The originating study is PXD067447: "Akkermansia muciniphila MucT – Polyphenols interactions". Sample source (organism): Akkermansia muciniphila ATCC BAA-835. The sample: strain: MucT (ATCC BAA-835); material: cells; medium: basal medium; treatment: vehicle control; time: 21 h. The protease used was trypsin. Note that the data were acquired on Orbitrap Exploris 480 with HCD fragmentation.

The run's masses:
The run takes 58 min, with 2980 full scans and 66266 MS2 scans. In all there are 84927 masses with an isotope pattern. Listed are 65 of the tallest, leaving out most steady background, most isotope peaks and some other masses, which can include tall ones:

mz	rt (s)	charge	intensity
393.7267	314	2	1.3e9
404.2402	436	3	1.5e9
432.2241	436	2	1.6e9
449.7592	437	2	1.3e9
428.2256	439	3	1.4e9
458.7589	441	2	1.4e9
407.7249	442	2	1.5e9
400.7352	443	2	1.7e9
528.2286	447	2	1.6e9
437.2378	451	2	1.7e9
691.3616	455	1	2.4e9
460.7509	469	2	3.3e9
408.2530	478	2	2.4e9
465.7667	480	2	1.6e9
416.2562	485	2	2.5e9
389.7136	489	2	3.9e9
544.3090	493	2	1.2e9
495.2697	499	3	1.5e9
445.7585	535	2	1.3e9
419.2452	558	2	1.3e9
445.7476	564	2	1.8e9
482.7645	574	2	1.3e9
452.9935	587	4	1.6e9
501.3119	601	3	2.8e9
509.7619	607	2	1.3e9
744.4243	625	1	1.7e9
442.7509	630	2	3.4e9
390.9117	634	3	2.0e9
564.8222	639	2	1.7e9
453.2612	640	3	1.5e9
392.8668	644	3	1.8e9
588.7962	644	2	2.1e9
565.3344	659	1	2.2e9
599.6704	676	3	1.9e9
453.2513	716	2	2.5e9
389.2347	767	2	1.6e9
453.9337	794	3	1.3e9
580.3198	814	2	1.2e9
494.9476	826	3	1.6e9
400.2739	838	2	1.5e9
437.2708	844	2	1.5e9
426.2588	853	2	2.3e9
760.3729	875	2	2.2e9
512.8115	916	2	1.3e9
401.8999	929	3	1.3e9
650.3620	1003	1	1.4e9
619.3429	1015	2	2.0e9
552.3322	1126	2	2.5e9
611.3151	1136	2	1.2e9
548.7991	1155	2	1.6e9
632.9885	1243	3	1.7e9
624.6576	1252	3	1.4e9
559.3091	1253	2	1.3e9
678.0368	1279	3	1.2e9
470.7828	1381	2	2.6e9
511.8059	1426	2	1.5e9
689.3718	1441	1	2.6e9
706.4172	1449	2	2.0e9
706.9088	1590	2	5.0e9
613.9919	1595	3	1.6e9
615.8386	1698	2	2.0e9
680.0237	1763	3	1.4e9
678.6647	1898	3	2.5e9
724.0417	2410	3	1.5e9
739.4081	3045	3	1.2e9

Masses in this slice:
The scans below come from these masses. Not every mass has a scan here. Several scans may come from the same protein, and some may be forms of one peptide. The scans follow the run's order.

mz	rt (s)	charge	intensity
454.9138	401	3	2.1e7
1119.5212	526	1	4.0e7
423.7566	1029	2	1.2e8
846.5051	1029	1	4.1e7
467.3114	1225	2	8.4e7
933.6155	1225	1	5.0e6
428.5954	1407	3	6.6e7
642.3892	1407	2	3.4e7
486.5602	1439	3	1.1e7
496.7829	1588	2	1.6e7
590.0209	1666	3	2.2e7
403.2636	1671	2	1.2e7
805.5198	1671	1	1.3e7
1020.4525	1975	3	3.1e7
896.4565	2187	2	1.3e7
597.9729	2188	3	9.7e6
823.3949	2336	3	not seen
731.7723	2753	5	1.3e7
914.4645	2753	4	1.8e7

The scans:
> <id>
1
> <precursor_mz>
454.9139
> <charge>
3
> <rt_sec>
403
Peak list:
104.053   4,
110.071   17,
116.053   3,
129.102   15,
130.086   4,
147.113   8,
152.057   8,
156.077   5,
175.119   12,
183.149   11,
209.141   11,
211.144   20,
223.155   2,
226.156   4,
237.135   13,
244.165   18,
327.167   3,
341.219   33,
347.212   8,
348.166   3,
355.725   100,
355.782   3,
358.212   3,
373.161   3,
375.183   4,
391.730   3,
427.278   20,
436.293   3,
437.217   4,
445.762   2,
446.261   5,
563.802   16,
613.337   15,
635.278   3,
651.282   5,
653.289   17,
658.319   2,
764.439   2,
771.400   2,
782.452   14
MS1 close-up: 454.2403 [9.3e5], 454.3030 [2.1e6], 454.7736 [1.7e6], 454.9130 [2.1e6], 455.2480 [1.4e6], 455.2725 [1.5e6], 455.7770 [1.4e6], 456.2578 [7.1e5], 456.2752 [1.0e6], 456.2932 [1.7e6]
Proposed sequence: HVEATDPGRKPR (confidence 90%)
From: Phosphoglucomutase/phosphomannomutase alpha/beta/alpha domain I (Amuc_0155, B2ULV5)
Identified fragments: y1 175.119, y6²⁺ 355.725, y10²⁺ 563.802, y11²⁺ 613.337, b2 237.135, b4 437.217, b6 653.289, y6-NH3²⁺ 347.212, b3-H2O 348.166, b6-H2O 635.278, a2 209.141, internal KP 226.156, Imm-H 110.071

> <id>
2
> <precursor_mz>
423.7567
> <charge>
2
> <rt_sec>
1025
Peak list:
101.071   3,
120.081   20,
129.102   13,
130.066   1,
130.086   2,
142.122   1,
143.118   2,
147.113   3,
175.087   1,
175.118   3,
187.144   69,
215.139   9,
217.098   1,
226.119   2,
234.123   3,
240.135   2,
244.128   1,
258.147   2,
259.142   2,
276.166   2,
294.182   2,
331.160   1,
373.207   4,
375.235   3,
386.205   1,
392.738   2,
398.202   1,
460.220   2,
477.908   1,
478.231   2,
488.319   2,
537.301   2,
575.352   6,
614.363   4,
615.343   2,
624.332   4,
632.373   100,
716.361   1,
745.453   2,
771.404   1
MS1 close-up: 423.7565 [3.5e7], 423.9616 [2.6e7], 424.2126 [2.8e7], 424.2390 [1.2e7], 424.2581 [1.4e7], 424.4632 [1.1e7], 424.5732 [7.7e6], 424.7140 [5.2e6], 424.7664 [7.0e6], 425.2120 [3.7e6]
Proposed sequence: TIGSIVTR (confidence 99%)
From: Phosphoglucomutase/phosphomannomutase alpha/beta/alpha domain I (Amuc_0155, B2ULV5)
Identified fragments: y1 175.118, y2 276.166, y3 375.235, y4 488.319, y5 575.352, y6 632.373, y7 745.453, b2 215.139, y2-NH3 259.142, y6-H2O 614.363, y6-NH3 615.343, a2 187.144, internal IGS-H2O 240.135, internal IGS 258.147

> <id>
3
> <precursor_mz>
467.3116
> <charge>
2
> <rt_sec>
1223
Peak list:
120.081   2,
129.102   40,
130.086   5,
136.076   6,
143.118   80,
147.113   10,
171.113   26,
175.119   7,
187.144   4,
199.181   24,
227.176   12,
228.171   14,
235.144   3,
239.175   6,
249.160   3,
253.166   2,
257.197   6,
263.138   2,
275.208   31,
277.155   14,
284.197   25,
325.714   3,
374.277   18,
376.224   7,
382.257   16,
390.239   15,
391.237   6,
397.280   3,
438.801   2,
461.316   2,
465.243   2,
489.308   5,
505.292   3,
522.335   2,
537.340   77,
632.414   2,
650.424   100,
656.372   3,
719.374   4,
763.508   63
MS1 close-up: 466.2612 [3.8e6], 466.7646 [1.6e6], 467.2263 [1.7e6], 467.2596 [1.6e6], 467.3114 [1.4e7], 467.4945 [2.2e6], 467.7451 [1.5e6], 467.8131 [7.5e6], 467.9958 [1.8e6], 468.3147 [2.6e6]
Proposed sequence: GLIIYVKK (confidence 99%)
From: Phosphoglucomutase/phosphomannomutase alpha/beta/alpha domain I (Amuc_0155, B2ULV5)
Identified fragments: y1 147.113, y2 275.208, y3 374.277, y4 537.340, y5 650.424, y5²⁺ 325.714, y6 763.508, y6²⁺ 382.257, y7²⁺ 438.801, b2 171.113, b3 284.197, b4 397.280, y1-H2O 129.102, y1-NH3 130.086, y2-H2O 257.197, a2 143.118, internal LI-CO 199.181, internal LI 227.176, internal VK 228.171, internal YV-CO 235.144, internal IY-CO 249.160, internal YV 263.138, internal IY 277.155, internal IYV 376.224, internal IIY 390.239, internal IIYV 489.308, Imm-Y 136.076

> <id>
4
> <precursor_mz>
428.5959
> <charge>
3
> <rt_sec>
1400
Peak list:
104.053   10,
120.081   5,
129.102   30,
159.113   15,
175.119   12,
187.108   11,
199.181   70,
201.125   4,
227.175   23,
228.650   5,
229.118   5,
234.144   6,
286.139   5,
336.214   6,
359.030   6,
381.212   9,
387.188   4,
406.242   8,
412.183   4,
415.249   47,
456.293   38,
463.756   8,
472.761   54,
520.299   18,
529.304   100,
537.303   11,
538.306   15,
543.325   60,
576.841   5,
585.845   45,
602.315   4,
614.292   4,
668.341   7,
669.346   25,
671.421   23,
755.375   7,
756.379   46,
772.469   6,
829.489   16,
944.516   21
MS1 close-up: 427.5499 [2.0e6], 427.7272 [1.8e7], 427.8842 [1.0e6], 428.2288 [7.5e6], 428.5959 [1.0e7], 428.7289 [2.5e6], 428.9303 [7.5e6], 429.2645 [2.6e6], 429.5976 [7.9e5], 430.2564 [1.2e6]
Proposed sequence: LLLDGTKSPIAR (confidence 99%)
From: Phosphoglucomutase/phosphomannomutase alpha/beta/alpha domain I (Amuc_0155, B2ULV5)
Identified fragments: y1 175.119, y4 456.293, y4²⁺ 228.650, y5 543.325, y6 671.421, y6²⁺ 336.214, y7 772.469, y8 829.489, y8²⁺ 415.249, y9 944.516, y9²⁺ 472.761, y10²⁺ 529.304, y11²⁺ 585.845, b2 227.175, y8-H2O²⁺ 406.242, y9-H2O²⁺ 463.756, y10-H2O²⁺ 520.299, y11-H2O²⁺ 576.841, a2 199.181, internal LD-CO 201.125, internal LD 229.118, internal LDG 286.139, internal LDGT 387.188
Further peaks fit a co-eluting peptide: VSMGVFSK, 2+, precursor 427.73. Ions: b2 187.108, y2 234.144, y3 381.212, y5 537.303, y6 668.341, y7 755.375

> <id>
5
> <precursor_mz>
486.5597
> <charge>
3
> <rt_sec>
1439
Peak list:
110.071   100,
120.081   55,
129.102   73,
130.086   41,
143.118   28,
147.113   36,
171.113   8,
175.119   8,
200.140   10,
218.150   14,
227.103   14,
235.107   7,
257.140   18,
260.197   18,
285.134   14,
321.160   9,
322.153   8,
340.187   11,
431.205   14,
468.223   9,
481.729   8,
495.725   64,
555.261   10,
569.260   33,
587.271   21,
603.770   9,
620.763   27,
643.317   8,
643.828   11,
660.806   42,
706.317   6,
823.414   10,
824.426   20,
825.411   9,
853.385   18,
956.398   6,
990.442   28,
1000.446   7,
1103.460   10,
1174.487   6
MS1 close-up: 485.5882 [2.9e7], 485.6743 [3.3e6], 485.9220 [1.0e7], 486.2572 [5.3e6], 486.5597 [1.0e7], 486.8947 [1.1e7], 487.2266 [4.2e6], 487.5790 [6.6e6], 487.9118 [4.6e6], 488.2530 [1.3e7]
Proposed sequence: HFSRDFAEFCAK (confidence 99%)
From: Phosphoglucomutase/phosphomannomutase alpha/beta/alpha domain I (Amuc_0155, B2ULV5)
Identified fragments: y1 147.113, y2 218.150, y3 321.160, y4 468.223, y10²⁺ 587.271, y11²⁺ 660.806, b2 285.134, b5²⁺ 322.153, b7²⁺ 431.205, b8 990.442, b8²⁺ 495.725, b9²⁺ 569.260, b10²⁺ 620.763, y1-H2O 129.102, y1-NH3 130.086, y2-H2O 200.140, a2 257.140, internal FS 235.107, Imm-H 110.071, Imm-F 120.081

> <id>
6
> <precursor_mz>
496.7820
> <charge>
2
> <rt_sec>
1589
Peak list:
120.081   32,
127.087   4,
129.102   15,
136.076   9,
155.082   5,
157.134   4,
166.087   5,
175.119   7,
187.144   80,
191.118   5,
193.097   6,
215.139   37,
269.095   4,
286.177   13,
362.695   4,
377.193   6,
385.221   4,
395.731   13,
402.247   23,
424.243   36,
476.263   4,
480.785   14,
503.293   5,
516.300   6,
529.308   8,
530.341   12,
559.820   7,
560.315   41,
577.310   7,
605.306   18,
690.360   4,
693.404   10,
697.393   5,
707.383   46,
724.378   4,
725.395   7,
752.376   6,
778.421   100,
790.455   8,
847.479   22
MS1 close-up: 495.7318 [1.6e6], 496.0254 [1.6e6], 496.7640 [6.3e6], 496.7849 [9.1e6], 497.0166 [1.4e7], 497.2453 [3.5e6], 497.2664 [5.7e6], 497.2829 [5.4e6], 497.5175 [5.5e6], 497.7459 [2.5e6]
Proposed sequence: TLAFGTGGLR (confidence 99%)
From: Phosphoglucomutase/phosphomannomutase alpha/beta/alpha domain I (Amuc_0155, B2ULV5)
Identified fragments: y1 175.119, y4 402.247, y5 503.293, y6 560.315, y7 707.383, y8 778.421, b2 215.139, b3 286.177, y4-NH3 385.221, y7-NH3 690.360, a2 187.144, Imm-F 120.081

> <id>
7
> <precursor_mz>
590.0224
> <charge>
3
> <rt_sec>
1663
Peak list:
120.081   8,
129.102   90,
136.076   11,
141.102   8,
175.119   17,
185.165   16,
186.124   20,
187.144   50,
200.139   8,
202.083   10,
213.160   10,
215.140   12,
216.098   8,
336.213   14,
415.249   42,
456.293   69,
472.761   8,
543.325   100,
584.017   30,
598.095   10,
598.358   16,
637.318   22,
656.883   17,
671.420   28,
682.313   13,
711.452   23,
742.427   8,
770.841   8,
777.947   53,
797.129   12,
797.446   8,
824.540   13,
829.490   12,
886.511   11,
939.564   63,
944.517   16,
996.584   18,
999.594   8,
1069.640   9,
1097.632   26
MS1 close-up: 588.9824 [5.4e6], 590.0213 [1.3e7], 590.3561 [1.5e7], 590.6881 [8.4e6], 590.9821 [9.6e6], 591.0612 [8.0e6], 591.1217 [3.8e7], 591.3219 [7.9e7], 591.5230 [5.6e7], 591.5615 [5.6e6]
Relative to scan 4, the neutral mass is about 484.28 Da heavier. Recurring here: that scan's y4, y5, y6, y6²⁺, y8, y8²⁺, y9 and y9²⁺. Shifted by that mass: that scan's b2 to 711.452 (b6 here).
Proposed sequence: TNIRLLLDGTKSPIAR (confidence 99%)
From: Phosphoglucomutase/phosphomannomutase alpha/beta/alpha domain I (Amuc_0155, B2ULV5)
Identified fragments: y1 175.119, y4 456.293, y5 543.325, y6 671.420, y6²⁺ 336.213, y8 829.490, y8²⁺ 415.249, y9 944.517, y9²⁺ 472.761, b2 216.098, b6 711.452, b7 824.540, b8 939.564, b9 996.584, b10 1097.632, b12²⁺ 656.883, a10 1069.640, precursor-H2O³⁺ 584.017

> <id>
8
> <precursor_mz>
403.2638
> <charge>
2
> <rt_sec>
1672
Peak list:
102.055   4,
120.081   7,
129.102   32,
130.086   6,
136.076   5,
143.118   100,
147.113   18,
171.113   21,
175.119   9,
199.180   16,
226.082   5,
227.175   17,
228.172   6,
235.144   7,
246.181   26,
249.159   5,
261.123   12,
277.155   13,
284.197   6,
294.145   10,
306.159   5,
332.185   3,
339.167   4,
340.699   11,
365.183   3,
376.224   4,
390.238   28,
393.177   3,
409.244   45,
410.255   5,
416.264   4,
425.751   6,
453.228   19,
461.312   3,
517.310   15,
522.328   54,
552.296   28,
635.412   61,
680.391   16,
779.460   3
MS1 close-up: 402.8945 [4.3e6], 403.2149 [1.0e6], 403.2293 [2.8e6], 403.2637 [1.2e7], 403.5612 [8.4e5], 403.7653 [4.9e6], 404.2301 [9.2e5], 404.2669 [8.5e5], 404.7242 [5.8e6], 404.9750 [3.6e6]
Relative to scan 3, the neutral mass is about 128.10 Da lighter. The peaks in common include scan 3's b2, b3 and y1. Moved by the same mass: scan 3's y3 to 246.181 (y2 here), y4 to 409.244 (y3 here), y5 to 522.328 (y4 here), y6 to 635.412 (y5 here).
Proposed sequence: GLIIYVK (confidence 99%)
From: Phosphoglucomutase/phosphomannomutase alpha/beta/alpha domain I (Amuc_0155, B2ULV5)
Identified fragments: y1 147.113, y2 246.181, y3 409.244, y4 522.328, y5 635.412, b2 171.113, b3 284.197, y1-H2O 129.102, y1-NH3 130.086, y2-H2O 228.172, a2 143.118, internal LI-CO 199.180, internal LI 227.175, internal IY-CO 249.159, internal IY 277.155, internal IYV 376.224, internal IIY 390.238, Imm-Y 136.076

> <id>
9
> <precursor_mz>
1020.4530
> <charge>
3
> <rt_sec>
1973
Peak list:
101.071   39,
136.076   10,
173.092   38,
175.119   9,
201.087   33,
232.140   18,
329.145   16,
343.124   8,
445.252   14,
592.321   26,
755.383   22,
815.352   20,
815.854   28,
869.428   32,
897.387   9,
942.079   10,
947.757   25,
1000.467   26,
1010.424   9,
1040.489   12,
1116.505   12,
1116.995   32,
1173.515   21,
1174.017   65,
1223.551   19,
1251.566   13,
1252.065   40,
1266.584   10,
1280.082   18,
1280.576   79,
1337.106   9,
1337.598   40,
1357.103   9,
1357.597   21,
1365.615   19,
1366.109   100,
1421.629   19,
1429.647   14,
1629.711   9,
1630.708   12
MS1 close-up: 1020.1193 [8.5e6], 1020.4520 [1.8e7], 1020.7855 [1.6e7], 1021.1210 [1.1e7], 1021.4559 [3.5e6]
Proposed sequence: none found

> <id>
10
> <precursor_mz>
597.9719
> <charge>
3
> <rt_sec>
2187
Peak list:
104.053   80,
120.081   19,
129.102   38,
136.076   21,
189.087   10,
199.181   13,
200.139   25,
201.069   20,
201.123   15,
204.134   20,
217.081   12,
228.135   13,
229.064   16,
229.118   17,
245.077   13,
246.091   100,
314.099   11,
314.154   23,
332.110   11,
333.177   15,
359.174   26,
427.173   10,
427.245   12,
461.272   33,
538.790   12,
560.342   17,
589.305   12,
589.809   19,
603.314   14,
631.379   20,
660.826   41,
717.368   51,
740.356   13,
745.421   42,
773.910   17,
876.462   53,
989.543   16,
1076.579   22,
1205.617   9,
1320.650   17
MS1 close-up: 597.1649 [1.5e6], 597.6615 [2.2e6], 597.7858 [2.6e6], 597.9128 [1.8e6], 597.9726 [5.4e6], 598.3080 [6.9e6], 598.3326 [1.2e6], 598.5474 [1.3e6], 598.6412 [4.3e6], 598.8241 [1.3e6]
Proposed sequence: MNILDESLMNAVKEGK (confidence 99%)
From: Phosphoglucomutase/phosphomannomutase alpha/beta/alpha domain I (Amuc_0155, B2ULV5)
Identified fragments: y2 204.134, y3 333.177, y4 461.272, y5 560.342, y6 631.379, y7 745.421, y8 876.462, y9 989.543, y10 1076.579, y10²⁺ 538.790, y11 1205.617, y11²⁺ 603.314, y12 1320.650, y12²⁺ 660.826, y13²⁺ 717.368, y14²⁺ 773.910, b2 246.091, b3 359.174, y1-H2O 129.102, b2-NH3 229.064, internal ES-CO 189.087, internal NI-CO 200.139, internal SL 201.123, internal ES 217.081, internal NI 228.135, internal LD 229.118, internal DE 245.077, internal DES-H2O 314.099, internal DES 332.110, Imm-M 104.053

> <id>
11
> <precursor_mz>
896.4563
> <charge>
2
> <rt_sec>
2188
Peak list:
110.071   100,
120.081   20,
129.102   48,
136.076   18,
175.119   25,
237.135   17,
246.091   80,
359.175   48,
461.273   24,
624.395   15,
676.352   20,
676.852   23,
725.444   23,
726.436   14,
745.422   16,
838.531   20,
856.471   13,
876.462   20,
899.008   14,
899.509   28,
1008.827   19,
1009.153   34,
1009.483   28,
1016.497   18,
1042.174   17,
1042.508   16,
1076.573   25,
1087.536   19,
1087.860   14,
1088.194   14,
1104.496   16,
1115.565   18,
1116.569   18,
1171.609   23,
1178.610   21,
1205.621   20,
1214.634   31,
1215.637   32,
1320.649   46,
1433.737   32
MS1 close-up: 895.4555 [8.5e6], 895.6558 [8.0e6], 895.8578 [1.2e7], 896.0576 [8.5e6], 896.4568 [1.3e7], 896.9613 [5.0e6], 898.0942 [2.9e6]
Same neutral mass as scan 10, in a different charge state and at about the same time. The peaks in common include scan 10's b2, b3, y4, y7, y8, y10, y11 and y12.
Proposed sequence: MNILDESLMNAVKEGK (confidence 99%)
From: Phosphoglucomutase/phosphomannomutase alpha/beta/alpha domain I (Amuc_0155, B2ULV5)
Identified fragments: y4 461.273, y7 745.422, y8 876.462, y10 1076.573, y11 1205.621, y12 1320.649, y13 1433.737, b2 246.091, b3 359.175, y1-H2O 129.102

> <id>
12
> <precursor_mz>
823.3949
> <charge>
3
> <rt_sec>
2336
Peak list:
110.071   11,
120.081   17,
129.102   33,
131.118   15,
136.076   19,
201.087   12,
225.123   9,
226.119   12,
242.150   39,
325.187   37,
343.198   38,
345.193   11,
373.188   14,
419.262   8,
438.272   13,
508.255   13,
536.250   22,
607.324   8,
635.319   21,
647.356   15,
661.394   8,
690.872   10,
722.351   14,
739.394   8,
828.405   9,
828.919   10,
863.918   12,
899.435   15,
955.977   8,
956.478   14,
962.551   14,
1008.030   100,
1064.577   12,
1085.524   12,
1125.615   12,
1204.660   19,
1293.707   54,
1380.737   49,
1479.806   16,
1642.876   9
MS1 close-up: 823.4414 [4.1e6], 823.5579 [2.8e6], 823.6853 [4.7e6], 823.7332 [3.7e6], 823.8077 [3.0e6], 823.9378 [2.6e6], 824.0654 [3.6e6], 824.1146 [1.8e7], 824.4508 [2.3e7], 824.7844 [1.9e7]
Proposed sequence: EAVEELAAAGEWQELNDRFYK (confidence 90%)
From: Phosphoglucomutase/phosphomannomutase alpha/beta/alpha domain I (Amuc_0155, B2ULV5)
Identified fragments: y13²⁺ 828.405, y14²⁺ 863.918, y15²⁺ 899.435, y16²⁺ 955.977, b2 201.087, y1-H2O 129.102, Imm-F 120.081, Imm-Y 136.076, y16²⁺ isotope 956.478
Further peaks fit a co-eluting peptide: LQTLPAGFYVSPAYSTLLEGSKK, 3+, precursor 824.12. Ions: b2 242.150, b3 343.198, y4 419.262, y6 661.394, y9 962.551, y10 1125.615, y12 1293.707, y13 1380.737, y14 1479.806, y15 1642.876

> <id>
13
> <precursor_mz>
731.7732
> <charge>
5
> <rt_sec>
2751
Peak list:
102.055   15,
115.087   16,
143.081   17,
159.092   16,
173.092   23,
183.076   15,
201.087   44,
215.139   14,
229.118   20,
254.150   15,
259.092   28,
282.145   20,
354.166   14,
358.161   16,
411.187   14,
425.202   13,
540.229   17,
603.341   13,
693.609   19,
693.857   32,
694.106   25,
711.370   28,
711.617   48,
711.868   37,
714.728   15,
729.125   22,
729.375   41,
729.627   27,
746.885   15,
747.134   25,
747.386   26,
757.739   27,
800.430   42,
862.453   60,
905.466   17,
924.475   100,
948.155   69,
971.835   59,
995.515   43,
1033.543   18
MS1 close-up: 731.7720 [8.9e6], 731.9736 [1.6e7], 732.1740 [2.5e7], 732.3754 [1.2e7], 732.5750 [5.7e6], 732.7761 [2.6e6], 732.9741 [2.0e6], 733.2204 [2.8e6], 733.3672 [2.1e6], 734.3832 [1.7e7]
Proposed sequence: EAVEELAAAGEWQELNDRFYKTLAFGTGGLRGR (confidence 90%)
From: Phosphoglucomutase/phosphomannomutase alpha/beta/alpha domain I (Amuc_0155, B2ULV5)
Identified fragments: y12²⁺ 603.341, y19³⁺ 714.728, y20³⁺ 757.739, y21³⁺ 800.430, y22³⁺ 862.453, y23³⁺ 905.466, y24³⁺ 924.475, y25³⁺ 948.155, y26³⁺ 971.835, y27³⁺ 995.515, b2 201.087, b2-H2O 183.076, b3-H2O 282.145, b4-H2O 411.187, b5-H2O 540.229, a1 102.055, a2 173.092, internal AA-CO 115.087, internal AA 143.081, internal TL 215.139, internal VE 229.118, internal EE 259.092, internal VEE 358.161, Imm-W 159.092

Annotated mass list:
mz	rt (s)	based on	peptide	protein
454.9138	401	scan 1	HVEATDPGRKPR	Phosphoglucomutase/phosphomannomutase alpha/beta/alpha domain I (B2ULV5)
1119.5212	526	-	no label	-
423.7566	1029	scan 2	TIGSIVTR	Phosphoglucomutase/phosphomannomutase alpha/beta/alpha domain I (B2ULV5)
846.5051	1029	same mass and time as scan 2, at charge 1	TIGSIVTR	Phosphoglucomutase/phosphomannomutase alpha/beta/alpha domain I (B2ULV5)
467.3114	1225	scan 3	GLIIYVKK	Phosphoglucomutase/phosphomannomutase alpha/beta/alpha domain I (B2ULV5)
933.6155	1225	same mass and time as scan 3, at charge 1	GLIIYVKK	Phosphoglucomutase/phosphomannomutase alpha/beta/alpha domain I (B2ULV5)
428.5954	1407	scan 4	LLLDGTKSPIAR	Phosphoglucomutase/phosphomannomutase alpha/beta/alpha domain I (B2ULV5)
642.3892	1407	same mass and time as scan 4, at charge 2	LLLDGTKSPIAR	Phosphoglucomutase/phosphomannomutase alpha/beta/alpha domain I (B2ULV5)
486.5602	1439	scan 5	HFSRDFAEFCAK	Phosphoglucomutase/phosphomannomutase alpha/beta/alpha domain I (B2ULV5)
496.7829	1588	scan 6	TLAFGTGGLR	Phosphoglucomutase/phosphomannomutase alpha/beta/alpha domain I (B2ULV5)
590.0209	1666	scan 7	TNIRLLLDGTKSPIAR	Phosphoglucomutase/phosphomannomutase alpha/beta/alpha domain I (B2ULV5)
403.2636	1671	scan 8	GLIIYVK	Phosphoglucomutase/phosphomannomutase alpha/beta/alpha domain I (B2ULV5)
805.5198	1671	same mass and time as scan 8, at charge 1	GLIIYVK	Phosphoglucomutase/phosphomannomutase alpha/beta/alpha domain I (B2ULV5)
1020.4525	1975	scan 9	no label	-
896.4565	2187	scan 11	MNILDESLMNAVKEGK	Phosphoglucomutase/phosphomannomutase alpha/beta/alpha domain I (B2ULV5)
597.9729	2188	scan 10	MNILDESLMNAVKEGK	Phosphoglucomutase/phosphomannomutase alpha/beta/alpha domain I (B2ULV5)
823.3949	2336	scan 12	EAVEELAAAGEWQELNDRFYK	Phosphoglucomutase/phosphomannomutase alpha/beta/alpha domain I (B2ULV5)
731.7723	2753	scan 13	EAVEELAAAGEWQELNDRFYKTLAFGTGGLRGR	Phosphoglucomutase/phosphomannomutase alpha/beta/alpha domain I (B2ULV5)
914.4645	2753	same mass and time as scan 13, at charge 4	EAVEELAAAGEWQELNDRFYKTLAFGTGGLRGR	Phosphoglucomutase/phosphomannomutase alpha/beta/alpha domain I (B2ULV5)

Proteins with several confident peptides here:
- Scans 1, 2, 3, 4, 5, 6, 7, 8, 10, 11, 12 and 13: 11 peptides of Phosphoglucomutase/phosphomannomutase alpha/beta/alpha domain I (Amuc_0155, B2ULV5). These scans cover residues 8-23, 30-86, 119-138 and 147-158 of its 651 residues.